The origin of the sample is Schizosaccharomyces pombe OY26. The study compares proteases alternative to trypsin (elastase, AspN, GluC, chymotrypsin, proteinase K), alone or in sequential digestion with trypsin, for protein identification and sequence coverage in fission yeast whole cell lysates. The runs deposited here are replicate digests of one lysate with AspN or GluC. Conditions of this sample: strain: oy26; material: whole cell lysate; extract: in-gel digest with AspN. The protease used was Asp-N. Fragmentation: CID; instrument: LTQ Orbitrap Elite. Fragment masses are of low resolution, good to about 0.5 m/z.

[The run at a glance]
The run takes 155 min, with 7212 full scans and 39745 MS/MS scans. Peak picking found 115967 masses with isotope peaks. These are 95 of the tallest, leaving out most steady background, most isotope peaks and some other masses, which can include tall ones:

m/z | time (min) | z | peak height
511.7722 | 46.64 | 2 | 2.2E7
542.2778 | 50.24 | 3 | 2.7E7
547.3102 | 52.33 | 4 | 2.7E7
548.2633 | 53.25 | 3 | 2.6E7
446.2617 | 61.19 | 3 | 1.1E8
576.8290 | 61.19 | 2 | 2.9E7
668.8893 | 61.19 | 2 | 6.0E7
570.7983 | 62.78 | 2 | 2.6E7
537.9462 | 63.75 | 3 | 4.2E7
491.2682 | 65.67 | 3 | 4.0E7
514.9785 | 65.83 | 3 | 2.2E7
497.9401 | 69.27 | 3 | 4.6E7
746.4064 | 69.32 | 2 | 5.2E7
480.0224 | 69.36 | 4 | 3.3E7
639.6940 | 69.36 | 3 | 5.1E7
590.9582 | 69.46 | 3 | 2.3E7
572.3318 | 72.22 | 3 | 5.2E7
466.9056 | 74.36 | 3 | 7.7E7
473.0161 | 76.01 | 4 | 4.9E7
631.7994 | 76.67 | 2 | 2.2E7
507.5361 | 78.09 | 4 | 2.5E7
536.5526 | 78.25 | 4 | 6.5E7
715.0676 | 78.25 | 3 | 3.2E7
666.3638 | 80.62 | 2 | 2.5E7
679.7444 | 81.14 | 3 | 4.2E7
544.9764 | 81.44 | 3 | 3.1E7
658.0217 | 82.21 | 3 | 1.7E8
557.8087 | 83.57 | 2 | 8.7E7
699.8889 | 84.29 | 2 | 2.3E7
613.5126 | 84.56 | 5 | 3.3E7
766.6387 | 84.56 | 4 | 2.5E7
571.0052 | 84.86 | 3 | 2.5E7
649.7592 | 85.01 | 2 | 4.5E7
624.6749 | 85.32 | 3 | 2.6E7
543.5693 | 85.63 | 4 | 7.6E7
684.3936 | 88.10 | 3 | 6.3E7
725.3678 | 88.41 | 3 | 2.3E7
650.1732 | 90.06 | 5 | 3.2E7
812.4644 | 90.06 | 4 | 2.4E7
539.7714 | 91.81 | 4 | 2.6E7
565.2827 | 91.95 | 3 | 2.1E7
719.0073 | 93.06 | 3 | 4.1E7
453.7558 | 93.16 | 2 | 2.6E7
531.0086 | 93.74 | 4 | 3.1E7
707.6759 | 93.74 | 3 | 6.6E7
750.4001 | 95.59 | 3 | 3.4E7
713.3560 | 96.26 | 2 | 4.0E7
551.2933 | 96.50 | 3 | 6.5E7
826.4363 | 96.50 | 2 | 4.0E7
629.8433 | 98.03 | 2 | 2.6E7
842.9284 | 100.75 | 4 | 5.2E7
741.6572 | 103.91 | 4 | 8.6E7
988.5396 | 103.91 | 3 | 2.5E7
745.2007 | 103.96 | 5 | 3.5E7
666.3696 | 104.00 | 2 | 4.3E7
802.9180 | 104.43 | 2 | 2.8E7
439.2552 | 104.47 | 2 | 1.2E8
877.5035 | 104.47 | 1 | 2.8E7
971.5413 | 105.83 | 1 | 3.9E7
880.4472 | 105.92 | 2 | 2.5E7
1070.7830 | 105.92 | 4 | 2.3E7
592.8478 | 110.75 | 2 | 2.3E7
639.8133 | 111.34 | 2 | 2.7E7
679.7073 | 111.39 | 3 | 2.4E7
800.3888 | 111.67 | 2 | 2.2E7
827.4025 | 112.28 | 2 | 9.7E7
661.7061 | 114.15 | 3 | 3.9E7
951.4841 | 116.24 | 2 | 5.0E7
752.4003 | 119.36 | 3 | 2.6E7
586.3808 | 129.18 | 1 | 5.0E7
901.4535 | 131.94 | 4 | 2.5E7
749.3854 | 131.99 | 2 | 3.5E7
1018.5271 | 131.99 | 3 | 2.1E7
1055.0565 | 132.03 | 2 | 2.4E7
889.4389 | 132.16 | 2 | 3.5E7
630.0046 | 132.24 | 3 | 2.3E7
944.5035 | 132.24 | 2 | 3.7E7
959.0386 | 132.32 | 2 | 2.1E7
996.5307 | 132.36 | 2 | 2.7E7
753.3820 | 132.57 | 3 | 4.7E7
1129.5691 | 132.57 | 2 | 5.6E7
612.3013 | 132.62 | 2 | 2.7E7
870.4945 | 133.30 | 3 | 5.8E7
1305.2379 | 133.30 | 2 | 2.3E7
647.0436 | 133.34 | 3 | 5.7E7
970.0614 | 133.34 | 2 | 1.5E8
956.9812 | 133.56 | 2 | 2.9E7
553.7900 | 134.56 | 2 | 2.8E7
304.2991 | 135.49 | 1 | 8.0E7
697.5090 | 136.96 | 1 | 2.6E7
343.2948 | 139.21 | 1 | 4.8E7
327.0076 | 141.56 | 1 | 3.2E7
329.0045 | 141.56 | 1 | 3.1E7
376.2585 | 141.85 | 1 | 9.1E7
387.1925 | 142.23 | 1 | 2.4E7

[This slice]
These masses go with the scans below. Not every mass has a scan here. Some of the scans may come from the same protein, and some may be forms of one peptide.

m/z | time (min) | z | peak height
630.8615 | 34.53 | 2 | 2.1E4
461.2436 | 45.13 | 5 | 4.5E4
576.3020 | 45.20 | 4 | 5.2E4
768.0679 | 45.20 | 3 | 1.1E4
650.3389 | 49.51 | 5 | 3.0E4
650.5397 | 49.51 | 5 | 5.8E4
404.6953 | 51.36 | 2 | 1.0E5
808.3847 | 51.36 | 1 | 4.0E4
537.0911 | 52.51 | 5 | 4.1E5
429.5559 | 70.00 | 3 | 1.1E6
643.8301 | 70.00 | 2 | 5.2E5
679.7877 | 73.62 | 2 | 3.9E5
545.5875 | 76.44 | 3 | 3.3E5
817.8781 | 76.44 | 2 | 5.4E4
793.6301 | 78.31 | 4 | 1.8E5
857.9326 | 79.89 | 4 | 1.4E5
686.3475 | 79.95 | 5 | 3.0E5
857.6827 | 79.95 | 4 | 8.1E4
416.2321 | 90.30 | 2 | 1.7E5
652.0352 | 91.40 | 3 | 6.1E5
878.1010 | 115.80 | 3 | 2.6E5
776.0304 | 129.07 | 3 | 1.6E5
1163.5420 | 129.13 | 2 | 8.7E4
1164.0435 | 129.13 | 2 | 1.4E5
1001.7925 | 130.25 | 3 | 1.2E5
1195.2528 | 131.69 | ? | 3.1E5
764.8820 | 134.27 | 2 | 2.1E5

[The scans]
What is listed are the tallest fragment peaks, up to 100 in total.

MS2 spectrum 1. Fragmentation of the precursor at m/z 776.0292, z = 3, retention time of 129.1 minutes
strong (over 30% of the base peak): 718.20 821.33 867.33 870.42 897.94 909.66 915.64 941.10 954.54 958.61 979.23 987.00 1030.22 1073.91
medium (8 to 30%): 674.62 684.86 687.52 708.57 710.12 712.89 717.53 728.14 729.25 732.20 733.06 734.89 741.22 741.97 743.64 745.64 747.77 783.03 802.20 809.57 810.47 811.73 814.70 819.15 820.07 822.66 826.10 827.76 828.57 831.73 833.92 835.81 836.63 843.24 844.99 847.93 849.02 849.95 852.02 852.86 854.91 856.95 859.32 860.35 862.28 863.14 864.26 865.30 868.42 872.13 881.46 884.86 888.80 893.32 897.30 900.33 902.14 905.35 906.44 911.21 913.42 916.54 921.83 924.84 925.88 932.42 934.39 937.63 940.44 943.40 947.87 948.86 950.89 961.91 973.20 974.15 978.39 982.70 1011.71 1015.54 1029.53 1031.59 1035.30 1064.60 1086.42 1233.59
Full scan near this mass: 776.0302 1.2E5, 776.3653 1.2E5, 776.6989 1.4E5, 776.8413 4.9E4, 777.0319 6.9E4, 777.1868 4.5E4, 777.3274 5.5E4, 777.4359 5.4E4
Leading candidate: DAALAEAYEYLEKGEYQLSY
P(correct): 90%
Source protein: Probable mitochondrial import receptor subunit tom70 (tom70, O14217)
Annotated peaks: b9 (934.39), y7 (859.32), b18^2 (1029.53)

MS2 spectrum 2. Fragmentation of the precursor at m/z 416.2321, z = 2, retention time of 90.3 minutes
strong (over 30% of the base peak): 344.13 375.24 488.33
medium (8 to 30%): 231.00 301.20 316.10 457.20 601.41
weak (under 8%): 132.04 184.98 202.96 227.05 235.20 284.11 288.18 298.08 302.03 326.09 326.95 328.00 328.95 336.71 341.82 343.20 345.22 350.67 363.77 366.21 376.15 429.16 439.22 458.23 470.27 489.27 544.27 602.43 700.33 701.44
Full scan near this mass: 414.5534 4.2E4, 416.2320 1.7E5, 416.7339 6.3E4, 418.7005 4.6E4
Leading candidate: DDILSRL
P(correct): 99%
Source protein: Nucleoporin nsp1 (nsp1, Q10168)
Annotated peaks: y4 (488.33), y3 (375.24), b3 (344.13), y5 (601.41), b4 (457.20), b2 (231.00), a3 (316.10), y5^2 (301.20), y4 isotope (489.27), b6 (700.33), y2 (288.18), a2 (202.96), b4-H2O (439.22), y3 isotope (376.15), y5 isotope (602.43), a4 (429.16), b5 (544.27), b3-H2O (326.09), b4 isotope (458.23), y1 (132.04), b6 isotope (701.44)

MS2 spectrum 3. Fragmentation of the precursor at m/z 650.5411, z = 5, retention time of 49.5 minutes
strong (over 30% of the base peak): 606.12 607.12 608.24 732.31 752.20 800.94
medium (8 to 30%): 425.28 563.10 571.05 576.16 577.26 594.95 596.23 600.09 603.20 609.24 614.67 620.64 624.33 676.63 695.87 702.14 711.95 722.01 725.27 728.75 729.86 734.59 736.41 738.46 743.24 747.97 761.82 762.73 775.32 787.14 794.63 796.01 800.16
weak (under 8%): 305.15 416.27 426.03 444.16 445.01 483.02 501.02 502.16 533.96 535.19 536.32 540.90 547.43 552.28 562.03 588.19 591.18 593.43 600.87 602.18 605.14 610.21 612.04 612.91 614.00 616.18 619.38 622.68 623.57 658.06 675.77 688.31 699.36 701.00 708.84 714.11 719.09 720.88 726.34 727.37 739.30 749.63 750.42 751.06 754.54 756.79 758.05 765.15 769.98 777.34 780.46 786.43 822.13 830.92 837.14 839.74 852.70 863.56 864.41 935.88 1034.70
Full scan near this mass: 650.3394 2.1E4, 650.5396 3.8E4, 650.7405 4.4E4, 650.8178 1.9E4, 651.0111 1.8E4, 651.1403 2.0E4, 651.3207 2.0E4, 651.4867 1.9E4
Leading candidate: DKAESKVNEGKNEAAKVVKEEDLKSSETGK selected as M+1
P(correct): 98%
Source protein: Probable mitochondrial import receptor subunit tom70 (tom70, O14217)
Annotated peaks: y8^2 (425.28), y7 (736.41), b4 (444.16), y3 (305.15)

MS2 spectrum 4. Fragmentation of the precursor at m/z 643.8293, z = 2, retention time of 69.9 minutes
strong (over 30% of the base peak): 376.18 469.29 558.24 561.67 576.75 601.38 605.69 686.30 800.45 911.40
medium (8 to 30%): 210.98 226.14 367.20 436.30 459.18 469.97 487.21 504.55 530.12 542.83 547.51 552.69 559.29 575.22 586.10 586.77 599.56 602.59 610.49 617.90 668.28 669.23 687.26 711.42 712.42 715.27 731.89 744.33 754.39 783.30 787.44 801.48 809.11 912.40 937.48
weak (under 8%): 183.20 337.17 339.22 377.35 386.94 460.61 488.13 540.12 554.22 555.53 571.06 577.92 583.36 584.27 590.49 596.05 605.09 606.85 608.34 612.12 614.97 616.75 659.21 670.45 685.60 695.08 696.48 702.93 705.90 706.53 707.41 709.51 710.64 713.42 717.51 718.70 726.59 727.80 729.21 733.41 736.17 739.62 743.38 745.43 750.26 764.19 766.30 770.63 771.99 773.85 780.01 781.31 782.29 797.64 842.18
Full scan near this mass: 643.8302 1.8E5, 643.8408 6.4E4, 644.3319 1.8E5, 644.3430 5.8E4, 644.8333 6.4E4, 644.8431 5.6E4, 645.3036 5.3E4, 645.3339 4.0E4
Leading candidate: DSFHAQPKPLF
P(correct): 99%
Source protein: Probable mitochondrial import receptor subunit tom70 (tom70, O14217)
Annotated peaks: b6 (686.30), y5 (601.38), y7 (800.45), y3 (376.18), b8 (911.40), b5 (558.24), y8^2 (469.29), b6 isotope (687.26), y6-NH3 (712.42), b4 (487.21), y7 isotope (801.48), b6-H2O (668.28), a4 (459.18), b5 isotope (559.29), b8 isotope (912.40), y8 (937.48), b7 (783.30), y9^2 (542.83), y6-NH3 isotope (713.42), b4 isotope (488.13), y3 isotope (377.35), b7-NH3 (766.30)

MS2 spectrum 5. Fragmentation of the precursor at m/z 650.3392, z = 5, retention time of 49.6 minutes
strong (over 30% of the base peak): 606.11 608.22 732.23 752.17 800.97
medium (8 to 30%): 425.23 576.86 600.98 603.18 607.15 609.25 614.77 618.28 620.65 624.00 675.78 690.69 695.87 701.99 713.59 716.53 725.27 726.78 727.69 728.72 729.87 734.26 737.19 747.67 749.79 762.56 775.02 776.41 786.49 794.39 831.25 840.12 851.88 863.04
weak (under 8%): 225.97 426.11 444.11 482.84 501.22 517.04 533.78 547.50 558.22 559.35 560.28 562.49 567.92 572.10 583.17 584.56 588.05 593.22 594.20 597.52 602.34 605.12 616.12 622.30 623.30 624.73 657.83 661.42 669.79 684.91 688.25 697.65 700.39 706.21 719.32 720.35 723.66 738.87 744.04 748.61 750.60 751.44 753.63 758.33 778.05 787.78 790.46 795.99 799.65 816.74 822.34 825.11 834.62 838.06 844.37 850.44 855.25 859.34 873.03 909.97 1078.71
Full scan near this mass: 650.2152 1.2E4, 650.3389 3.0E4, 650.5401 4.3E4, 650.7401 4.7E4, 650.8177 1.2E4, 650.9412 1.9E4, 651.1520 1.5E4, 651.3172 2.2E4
Leading candidate: DKAESKVNEGKNEAAKVVKEEDLKSSETGK
P(correct): 99%
Source protein: Probable mitochondrial import receptor subunit tom70 (tom70, O14217)
Annotated peaks: y6 (608.22), y8^2 (425.23), y21^3 (749.79), y14^2 (775.02), b15^2 (786.49), y6 isotope (609.25), b4 (444.11), b7 (758.33)

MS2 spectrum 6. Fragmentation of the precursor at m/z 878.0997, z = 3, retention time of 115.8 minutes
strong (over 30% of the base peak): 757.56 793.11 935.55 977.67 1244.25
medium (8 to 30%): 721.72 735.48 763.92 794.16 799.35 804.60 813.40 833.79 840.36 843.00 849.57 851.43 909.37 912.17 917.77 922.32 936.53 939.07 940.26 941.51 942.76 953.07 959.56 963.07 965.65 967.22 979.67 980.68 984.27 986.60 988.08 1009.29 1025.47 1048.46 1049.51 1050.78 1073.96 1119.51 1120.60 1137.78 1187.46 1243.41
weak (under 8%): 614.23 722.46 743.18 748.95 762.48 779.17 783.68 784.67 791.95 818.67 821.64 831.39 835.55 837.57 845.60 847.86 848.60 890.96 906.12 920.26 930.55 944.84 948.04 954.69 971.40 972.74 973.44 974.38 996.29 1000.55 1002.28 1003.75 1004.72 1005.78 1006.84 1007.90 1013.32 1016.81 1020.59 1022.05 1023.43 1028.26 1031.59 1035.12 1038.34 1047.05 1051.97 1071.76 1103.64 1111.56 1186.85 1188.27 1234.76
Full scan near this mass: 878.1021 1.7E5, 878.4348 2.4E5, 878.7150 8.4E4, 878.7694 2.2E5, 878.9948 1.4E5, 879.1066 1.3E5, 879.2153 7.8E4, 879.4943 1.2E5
Leading candidate: DPIFFSNRAAC(+57.02)YAAIGDFEQVIK
P(correct): 99%
Source protein: Probable mitochondrial import receptor subunit tom70 (tom70, O14217)
Annotated peaks: y14^2 or b14^2 (793.11), y8 or b17^2 (935.55), y13^2 or b13^2 (757.56), b8 (977.67), b15^2 (849.57), y9 or b9 (1048.46), b18^2 (1009.29), b12^2 (721.72), b20^2 (1137.78), y10 or b10 (1119.51)

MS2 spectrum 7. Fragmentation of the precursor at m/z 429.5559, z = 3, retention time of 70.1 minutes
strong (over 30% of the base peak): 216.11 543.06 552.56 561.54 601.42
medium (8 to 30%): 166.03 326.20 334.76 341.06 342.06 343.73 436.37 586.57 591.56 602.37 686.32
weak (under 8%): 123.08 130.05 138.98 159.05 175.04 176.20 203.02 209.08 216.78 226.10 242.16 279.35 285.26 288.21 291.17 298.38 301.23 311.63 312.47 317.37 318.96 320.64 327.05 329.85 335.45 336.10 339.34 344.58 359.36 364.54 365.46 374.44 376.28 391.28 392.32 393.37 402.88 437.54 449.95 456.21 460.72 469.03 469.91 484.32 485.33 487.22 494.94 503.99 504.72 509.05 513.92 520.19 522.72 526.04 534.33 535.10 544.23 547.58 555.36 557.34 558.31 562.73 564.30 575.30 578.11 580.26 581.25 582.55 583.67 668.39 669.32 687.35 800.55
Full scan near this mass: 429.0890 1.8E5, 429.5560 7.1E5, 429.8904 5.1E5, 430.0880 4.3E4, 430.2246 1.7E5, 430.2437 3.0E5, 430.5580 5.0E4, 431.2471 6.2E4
Same neutral mass as scan 4, in a different charge state and at about the same time. The peaks in common include that scan's b6, y3, y5 and y9^2.
Leading candidate: DSFHAQPKPLF
P(correct): 99%
Source protein: Probable mitochondrial import receptor subunit tom70 (tom70, O14217)
Annotated peaks: y9^2 (543.06), b10^2 (561.54), b10-H2O^2 (552.56), y5 (601.42), b6^2 (343.73), b6-H2O^2 (334.76), y1 (166.03), y5 isotope (602.37), y10^2 (586.57), b6 (686.32), b2 (203.02), a2 (175.04), y5^2 (301.23), b6 isotope (687.35), y3 (376.28)

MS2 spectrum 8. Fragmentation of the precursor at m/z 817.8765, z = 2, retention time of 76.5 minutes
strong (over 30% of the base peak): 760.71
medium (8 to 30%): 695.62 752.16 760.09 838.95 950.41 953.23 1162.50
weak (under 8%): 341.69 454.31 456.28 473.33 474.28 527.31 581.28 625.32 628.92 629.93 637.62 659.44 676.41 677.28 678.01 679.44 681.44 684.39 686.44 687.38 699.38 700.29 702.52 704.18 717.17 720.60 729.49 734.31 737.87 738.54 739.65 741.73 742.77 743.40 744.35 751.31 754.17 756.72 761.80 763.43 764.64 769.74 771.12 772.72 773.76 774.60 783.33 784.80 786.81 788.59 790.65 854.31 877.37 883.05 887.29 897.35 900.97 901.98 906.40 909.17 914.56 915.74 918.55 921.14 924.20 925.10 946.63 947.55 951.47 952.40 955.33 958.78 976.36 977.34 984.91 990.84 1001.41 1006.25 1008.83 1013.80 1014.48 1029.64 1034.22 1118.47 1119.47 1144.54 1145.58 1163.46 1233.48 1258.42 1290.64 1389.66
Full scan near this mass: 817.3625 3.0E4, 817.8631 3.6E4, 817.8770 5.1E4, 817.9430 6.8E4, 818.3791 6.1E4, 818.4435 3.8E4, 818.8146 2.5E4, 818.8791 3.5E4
Leading candidate: DENDNEKMWKVLN
P(correct): 99%
Source protein: Probable mitochondrial import receptor subunit tom70 (tom70, O14217)
Annotated peaks: y12^2 (760.71), b11^2 or y11^2 (695.62), b9 (1162.50), b6 (717.17), y7 (918.55), b8 (976.36), y4 (473.33), b9 isotope (1163.46), y5 (659.44), b10 (1290.64), b11 (1389.66), y8-H2O (1029.64), b8 isotope (977.34)

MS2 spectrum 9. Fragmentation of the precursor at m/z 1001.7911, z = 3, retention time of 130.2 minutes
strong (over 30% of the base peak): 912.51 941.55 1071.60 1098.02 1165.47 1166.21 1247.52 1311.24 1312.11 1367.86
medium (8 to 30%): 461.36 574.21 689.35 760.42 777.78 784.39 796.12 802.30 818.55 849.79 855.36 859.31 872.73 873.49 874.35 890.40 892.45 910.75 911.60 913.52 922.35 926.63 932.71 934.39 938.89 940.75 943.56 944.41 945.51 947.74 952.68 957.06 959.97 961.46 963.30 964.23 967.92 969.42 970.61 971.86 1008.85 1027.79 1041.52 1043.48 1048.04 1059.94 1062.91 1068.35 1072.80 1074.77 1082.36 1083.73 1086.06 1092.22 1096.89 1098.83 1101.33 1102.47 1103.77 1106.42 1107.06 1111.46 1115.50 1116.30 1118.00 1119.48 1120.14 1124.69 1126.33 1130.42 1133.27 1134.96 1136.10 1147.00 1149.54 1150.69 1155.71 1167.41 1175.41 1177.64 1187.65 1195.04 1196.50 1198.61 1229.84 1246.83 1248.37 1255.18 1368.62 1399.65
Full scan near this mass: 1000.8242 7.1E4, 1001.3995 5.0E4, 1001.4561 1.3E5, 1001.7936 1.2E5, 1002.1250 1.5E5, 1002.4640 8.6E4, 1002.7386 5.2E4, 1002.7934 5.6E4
Leading candidate: DNKFDGDAALAEAYEYLEKGEYQLSY selected as M+1
P(correct): 80%
Alternatives: DN(+0.98)KFDGDAALAEAYEYLEKGEYQLSY (10%)
Deamidation and a 13C precursor both add about 1 Da.
Source protein: Probable mitochondrial import receptor subunit tom70 (tom70, O14217)
Annotated peaks (top candidate): b23^2 (1311.24), b24^2 (1367.86), b21^2 (1165.47), b24^3 (912.51), b12 (1247.52), b25^3 (941.55), b12 isotope (1248.37), y6 (802.30), y7 (859.31), b9 (934.39)

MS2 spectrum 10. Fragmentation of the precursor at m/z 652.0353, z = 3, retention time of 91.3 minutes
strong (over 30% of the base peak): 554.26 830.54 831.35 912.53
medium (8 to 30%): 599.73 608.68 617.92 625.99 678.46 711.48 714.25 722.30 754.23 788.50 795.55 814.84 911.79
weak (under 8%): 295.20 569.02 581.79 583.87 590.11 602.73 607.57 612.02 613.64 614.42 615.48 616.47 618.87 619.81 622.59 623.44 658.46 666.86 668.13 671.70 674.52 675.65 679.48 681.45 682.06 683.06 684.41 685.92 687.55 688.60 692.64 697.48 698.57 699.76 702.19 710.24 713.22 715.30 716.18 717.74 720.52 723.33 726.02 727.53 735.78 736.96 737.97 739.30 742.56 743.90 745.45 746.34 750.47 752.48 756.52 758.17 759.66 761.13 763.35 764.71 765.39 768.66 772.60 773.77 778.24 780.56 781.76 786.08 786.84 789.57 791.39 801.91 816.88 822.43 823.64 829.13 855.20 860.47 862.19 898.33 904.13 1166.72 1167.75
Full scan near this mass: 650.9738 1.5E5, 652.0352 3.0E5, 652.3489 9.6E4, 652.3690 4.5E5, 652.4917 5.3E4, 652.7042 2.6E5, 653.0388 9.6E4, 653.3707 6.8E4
Leading candidate: DRKFIQPYIRLSAAYL
P(correct): 90%
Source protein: Probable mitochondrial import receptor subunit tom70 (tom70, O14217)
Annotated peaks: b14^2 (830.54), b14^3 (554.26), b15^3 (608.68), b15^2 or y15-NH3^2 (911.79), b6 (788.50), y2 (295.20), y10 (1166.72)

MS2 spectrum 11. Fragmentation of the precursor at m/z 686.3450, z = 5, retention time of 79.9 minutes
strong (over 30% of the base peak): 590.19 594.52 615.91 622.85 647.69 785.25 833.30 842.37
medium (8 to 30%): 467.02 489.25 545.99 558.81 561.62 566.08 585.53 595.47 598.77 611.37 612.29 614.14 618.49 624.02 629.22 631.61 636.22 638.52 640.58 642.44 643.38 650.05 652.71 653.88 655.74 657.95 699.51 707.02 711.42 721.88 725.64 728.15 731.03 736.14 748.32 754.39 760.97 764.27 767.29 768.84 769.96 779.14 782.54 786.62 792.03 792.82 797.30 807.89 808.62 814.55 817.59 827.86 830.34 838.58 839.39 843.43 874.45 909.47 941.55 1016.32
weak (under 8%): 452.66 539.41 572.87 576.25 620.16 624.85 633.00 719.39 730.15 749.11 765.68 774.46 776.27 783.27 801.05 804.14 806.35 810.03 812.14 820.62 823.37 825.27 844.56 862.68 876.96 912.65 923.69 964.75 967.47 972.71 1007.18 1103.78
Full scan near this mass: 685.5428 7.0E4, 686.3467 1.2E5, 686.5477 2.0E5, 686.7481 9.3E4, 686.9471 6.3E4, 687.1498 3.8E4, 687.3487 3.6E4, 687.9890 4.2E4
Leading candidate: DKAKESC(+57.02)LGSFSSPSVNARTHNLVGTFKFVSG
P(correct): 99%
Source protein: Probable mitochondrial import receptor subunit tom70 (tom70, O14217)
Annotated peaks: b18^3 (622.85), y8 (842.37), y7 (785.25), y8 isotope (843.43), y9 (941.55), y19^2 (1016.32), y16^2 (874.45), b13^2 (699.51), y18^2 (967.47)

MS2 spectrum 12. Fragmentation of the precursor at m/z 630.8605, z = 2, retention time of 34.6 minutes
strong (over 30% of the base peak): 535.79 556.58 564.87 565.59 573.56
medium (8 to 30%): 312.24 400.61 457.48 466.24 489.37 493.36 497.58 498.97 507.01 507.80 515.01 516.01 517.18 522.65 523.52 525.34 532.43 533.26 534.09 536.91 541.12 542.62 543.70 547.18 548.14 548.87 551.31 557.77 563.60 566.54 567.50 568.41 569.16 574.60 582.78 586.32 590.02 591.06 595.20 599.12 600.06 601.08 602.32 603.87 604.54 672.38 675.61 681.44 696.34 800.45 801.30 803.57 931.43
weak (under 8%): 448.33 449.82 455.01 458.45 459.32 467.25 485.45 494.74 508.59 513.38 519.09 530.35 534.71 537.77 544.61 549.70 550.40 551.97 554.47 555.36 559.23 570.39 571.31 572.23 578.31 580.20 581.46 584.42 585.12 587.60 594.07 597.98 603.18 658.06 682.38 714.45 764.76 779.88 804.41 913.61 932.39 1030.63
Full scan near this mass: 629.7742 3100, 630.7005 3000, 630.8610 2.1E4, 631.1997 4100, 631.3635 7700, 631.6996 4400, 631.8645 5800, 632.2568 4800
Leading candidate: DTIKKKNSDVL
P(correct): 99%
Source protein: Nucleoporin nsp1 (nsp1, Q10168)
Annotated peaks: b10^2 (565.59), y10^2 (573.56), b5 (586.32), y7 (803.57), y5 (547.18), y8 (931.43), b3-H2O (312.24), b6-H2O (696.34), b9 (1030.63), y7 isotope (804.41), y8-H2O (913.61), y8 isotope (932.39), b6 (714.45)

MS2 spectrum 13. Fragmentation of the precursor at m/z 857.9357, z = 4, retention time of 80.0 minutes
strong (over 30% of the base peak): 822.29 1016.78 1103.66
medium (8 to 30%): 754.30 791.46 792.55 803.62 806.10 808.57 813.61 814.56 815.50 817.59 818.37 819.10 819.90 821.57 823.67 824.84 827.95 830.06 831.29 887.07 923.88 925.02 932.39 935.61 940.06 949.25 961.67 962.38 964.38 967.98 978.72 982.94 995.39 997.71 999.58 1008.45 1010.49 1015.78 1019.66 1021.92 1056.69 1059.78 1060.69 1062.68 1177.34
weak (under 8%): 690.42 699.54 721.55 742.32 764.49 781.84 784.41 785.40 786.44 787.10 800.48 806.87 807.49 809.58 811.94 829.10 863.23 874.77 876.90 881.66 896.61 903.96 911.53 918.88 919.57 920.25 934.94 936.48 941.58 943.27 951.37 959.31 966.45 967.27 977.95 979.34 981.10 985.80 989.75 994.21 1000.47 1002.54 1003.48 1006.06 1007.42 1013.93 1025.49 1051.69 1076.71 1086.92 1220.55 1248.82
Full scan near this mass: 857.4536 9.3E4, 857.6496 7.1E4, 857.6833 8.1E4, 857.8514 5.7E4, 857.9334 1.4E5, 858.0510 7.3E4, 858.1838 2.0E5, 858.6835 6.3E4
Leading candidate: DKAKESC(+57.02)LGSFSSPSVNARTHNLVGTFKFVSG selected as M+1
P(correct): 55%
Alternatives: DKAKESC(+57.02)LGSFSSPSVN(+0.98)ARTHNLVGTFKFVSG (35%); DKAKESC(+57.02)LGSFSSPSVNARTHN(+0.98)LVGTFKFVSG (10%)
Deamidation and a 13C precursor both add about 1 Da.
Source protein: Probable mitochondrial import receptor subunit tom70 (tom70, O14217)
Annotated peaks (top candidate): y20^2 (1059.78), b15^2 or a7 (791.46), b8 (932.39), y9 (941.58), y7 (785.40)

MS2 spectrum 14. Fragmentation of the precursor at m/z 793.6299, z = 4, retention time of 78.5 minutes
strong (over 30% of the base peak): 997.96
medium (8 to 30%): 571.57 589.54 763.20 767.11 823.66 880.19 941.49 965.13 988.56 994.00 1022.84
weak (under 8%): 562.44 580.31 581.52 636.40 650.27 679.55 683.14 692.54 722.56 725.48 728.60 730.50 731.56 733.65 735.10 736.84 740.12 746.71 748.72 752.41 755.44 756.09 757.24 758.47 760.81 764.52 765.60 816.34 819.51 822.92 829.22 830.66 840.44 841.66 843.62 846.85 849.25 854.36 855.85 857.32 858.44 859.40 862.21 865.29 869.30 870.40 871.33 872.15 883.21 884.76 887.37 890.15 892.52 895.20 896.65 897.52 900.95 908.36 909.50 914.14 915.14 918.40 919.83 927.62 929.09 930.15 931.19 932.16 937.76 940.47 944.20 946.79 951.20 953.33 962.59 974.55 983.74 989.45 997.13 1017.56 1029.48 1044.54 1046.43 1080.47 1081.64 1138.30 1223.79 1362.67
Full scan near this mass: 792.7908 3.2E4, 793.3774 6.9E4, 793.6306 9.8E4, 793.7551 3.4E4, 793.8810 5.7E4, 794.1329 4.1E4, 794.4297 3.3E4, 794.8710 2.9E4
Leading candidate: DYAPAPKLPPPSHEESYNPPEEYLKQSS selected as M+1
P(correct): 90%
Alternatives: DYAPAPKLPPPSHEESYN(+0.98)PPEEYLKQSS (5%)
Deamidation and a 13C precursor both add about 1 Da.
Source protein: Ribosome biogenesis protein erb1 (erb1, O74399)
Annotated peaks (top candidate): b18^2 (997.96), y10^2 (589.54), b27^3 (1022.84), y25^3 (941.49), y26^3 (965.13), b18-H2O^2 (988.56), y9 (1080.47), y7 (854.36)

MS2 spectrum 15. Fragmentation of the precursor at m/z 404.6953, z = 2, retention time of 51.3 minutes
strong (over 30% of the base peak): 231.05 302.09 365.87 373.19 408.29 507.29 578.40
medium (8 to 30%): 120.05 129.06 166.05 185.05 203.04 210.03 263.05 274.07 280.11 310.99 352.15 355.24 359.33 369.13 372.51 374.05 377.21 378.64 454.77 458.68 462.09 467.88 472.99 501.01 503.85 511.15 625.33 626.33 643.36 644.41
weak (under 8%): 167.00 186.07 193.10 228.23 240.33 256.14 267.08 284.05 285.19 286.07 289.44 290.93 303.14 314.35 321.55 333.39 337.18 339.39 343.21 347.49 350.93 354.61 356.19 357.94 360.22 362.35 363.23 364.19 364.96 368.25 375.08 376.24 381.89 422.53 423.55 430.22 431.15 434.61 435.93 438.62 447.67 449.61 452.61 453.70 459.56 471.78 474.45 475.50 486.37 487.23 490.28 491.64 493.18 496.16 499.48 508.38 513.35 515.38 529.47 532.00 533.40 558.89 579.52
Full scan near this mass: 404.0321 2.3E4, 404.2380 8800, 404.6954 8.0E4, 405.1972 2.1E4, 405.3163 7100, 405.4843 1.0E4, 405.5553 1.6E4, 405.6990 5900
Leading candidate: DDAVKNF
P(correct): 99%
Source protein: Probable mitochondrial import receptor subunit tom70 (tom70, O14217)
Annotated peaks: y5 (578.40), y4 (507.29), b3 (302.09), b2 (231.05), y3 (408.29), b6 (643.36), a2 (203.04), y2 (280.11), y1 (166.05), b6-H2O (625.33), a3 (274.07), y2-NH3 (263.05), immonium F (120.05), b5-H2O (511.15), b6 isotope (644.41), y5 isotope (579.52), y4 isotope (508.38), b3-H2O (284.05), y4-NH3 (490.28)

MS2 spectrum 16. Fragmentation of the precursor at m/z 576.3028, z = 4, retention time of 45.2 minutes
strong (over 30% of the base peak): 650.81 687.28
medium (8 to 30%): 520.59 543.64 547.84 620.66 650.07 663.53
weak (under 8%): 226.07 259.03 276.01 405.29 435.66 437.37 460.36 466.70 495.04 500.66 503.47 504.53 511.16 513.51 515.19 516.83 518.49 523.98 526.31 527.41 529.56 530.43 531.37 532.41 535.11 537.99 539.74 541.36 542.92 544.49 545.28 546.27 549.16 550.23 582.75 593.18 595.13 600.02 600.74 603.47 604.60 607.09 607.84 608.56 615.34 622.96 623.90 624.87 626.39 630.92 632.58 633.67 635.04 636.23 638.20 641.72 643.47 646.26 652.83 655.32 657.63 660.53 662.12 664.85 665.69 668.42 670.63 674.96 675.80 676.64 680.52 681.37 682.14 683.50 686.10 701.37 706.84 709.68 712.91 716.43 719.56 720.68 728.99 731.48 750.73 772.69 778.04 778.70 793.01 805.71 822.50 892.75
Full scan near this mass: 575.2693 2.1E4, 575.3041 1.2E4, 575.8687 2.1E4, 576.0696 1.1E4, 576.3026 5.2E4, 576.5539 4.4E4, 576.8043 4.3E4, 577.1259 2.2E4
Leading candidate: DKAESKVNEGKNEAAKVVKEE
P(correct): 95%
Source protein: Probable mitochondrial import receptor subunit tom70 (tom70, O14217)
Annotated peaks: b12^2 (650.81), y19^3 (687.28), y17^3 (620.66), y18^3 (663.53), b10-H2O^2 (520.59), y5 (603.47), b5 (531.37), y3 (405.29)

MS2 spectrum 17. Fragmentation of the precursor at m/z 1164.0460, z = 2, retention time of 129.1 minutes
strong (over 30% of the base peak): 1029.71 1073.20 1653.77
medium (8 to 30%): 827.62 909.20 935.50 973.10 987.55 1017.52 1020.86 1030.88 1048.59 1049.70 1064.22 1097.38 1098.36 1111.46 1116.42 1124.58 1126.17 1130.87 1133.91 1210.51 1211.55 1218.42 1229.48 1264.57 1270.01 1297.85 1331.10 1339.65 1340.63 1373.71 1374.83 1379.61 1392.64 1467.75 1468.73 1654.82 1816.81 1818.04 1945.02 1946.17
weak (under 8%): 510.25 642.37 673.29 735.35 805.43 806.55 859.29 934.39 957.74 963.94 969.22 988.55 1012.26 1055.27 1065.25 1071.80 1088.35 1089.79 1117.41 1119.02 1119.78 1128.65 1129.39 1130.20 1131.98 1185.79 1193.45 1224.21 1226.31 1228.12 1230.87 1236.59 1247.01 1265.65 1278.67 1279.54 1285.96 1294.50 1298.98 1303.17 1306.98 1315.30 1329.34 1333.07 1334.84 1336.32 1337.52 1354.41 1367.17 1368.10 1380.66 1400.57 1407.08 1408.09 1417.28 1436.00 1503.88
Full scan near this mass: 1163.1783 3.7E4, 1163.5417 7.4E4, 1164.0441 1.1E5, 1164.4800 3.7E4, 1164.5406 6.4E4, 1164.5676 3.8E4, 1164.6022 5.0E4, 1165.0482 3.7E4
Leading candidate: DAALAEAYEYLEKGEYQLSY selected as M+1
P(correct): 99%
Source protein: Probable mitochondrial import receptor subunit tom70 (tom70, O14217)
Annotated peaks: b18^2 (1029.71), b19^2 (1073.20), b15 (1653.77), b15 isotope (1654.82), b12 (1339.65), b16^2 (909.20), b17^2 (973.10), b12 isotope (1340.63), y8 (987.55), b11 (1210.51), b13 (1467.75), b16 (1816.81), b10 (1097.38), b15^2 (827.62), y9 (1116.42), b11 isotope (1211.55), b13 isotope (1468.73), b17 (1945.02), b17 isotope (1946.17), y11 (1392.64), y10 (1229.48), b9 (934.39), y7 (859.29), y5 (673.29), y9 isotope (1117.41), y4 (510.25), y8 isotope (988.55), b7 (642.37), b8 (805.43)

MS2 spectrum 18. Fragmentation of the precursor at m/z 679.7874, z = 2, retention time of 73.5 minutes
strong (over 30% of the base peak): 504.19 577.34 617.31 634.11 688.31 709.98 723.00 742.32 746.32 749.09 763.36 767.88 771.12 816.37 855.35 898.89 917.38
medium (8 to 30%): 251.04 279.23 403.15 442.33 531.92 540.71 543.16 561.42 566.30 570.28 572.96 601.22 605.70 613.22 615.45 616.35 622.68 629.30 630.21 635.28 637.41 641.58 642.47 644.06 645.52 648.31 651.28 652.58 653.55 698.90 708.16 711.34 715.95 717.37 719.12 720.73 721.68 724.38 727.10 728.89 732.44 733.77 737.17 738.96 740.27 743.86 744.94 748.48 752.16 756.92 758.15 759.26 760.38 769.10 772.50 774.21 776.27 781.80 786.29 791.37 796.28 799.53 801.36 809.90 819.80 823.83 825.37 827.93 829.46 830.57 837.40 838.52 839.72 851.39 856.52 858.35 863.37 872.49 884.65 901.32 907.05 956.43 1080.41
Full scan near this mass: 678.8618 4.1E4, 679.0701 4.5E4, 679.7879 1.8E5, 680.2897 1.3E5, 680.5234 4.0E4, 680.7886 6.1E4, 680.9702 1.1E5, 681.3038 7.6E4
Leading candidate: DYYTQAITC(+57.02)SH
P(correct): 99%
Source protein: Probable mitochondrial import receptor subunit tom70 (tom70, O14217)
Annotated peaks: y4 (504.19), b7 (855.35), y5 (617.31), y6 (688.31), y8 (917.38), b6 (742.32), y7 (816.37), b4 (543.16), y3 (403.15), b7-H2O (837.40), b8 (956.43), a2 (251.04), y9 (1080.41), b7-H2O isotope (838.52), b7 isotope (856.52), b2 (279.23)

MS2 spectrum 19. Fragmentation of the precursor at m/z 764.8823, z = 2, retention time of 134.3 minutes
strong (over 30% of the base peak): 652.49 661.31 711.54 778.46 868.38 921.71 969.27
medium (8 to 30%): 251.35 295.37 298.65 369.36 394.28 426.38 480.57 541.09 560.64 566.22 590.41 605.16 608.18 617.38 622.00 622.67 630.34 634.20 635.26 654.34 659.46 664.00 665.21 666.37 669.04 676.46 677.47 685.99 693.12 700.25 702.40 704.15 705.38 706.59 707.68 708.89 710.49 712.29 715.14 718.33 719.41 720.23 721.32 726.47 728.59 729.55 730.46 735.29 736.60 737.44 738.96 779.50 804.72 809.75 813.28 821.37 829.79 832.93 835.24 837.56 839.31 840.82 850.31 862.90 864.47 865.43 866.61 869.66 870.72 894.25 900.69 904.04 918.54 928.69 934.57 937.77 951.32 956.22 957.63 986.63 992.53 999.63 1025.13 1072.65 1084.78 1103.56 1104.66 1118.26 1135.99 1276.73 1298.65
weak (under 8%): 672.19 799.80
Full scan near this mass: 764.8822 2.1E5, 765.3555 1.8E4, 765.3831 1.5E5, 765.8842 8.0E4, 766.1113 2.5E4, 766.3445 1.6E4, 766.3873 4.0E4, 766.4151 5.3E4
Leading candidate: DETVYFITPPIFS
P(correct): 90%
Source protein: Ribosome biogenesis protein erb1 (erb1, O74399)
Annotated peaks: y6 (661.31), b7 (868.38), b8 (969.27), y8 (921.71), b7-H2O (850.31), b5 (608.18), b11 (1276.73)

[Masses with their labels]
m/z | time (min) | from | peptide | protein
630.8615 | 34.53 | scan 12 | DTIKKKNSDVL | nsp1
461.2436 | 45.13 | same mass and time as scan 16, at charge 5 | DKAESKVNEGKNEAAKVVKEE | tom70
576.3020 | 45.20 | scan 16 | DKAESKVNEGKNEAAKVVKEE | tom70
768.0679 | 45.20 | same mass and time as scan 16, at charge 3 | DKAESKVNEGKNEAAKVVKEE | tom70
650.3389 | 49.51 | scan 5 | DKAESKVNEGKNEAAKVVKEEDLKSSETGK | tom70
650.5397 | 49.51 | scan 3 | DKAESKVNEGKNEAAKVVKEEDLKSSETGK selected as M+1 | tom70
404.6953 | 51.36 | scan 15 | DDAVKNF | tom70
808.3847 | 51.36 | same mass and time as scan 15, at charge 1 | DDAVKNF | tom70
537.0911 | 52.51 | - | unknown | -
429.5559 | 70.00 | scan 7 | DSFHAQPKPLF | tom70
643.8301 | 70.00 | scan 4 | DSFHAQPKPLF | tom70
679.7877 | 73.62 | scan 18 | DYYTQAITC(+57.02)SH | tom70
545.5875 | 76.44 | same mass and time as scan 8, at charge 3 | DENDNEKMWKVLN | tom70
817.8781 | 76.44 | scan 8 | DENDNEKMWKVLN | tom70
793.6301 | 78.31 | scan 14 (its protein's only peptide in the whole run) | DYAPAPKLPPPSHEESYNPPEEYLKQSS selected as M+1 | erb1 (rests on one peptide)
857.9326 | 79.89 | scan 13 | DKAKESC(+57.02)LGSFSSPSVNARTHNLVGTFKFVSG selected as M+1 (uncertain) | tom70
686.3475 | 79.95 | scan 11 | DKAKESC(+57.02)LGSFSSPSVNARTHNLVGTFKFVSG | tom70
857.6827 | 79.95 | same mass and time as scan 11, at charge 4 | DKAKESC(+57.02)LGSFSSPSVNARTHNLVGTFKFVSG | tom70
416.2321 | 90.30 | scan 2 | DDILSRL | nsp1
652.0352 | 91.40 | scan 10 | DRKFIQPYIRLSAAYL | tom70
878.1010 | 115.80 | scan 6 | DPIFFSNRAAC(+57.02)YAAIGDFEQVIK | tom70
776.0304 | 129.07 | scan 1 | DAALAEAYEYLEKGEYQLSY | tom70
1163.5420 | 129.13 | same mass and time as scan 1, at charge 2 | DAALAEAYEYLEKGEYQLSY | tom70
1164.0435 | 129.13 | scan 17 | DAALAEAYEYLEKGEYQLSY selected as M+1 | tom70
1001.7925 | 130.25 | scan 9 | DNKFDGDAALAEAYEYLEKGEYQLSY selected as M+1 (uncertain) | tom70
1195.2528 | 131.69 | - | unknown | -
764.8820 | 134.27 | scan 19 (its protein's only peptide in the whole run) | DETVYFITPPIFS | erb1 (rests on one peptide)

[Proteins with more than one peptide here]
- Scans 1, 3, 4, 5, 6, 7, 8, 9, 10, 11, 13, 15, 16, 17 and 18: 11 peptides of Probable mitochondrial import receptor subunit tom70 (tom70, O14217). These scans cover residues 69-98, 172-205, 293-361, 377-405 and 500-506 of its 625 residues.
- Scans 2 and 12: 2 peptides of Nucleoporin nsp1 (nsp1, Q10168). These scans cover residues 528-534 and 587-597 of its 598 residues.
- Scans 14 and 19: 2 peptides of Ribosome biogenesis protein erb1 (erb1, O74399). These scans cover residues 284-311 and 471-483 of its 740 residues.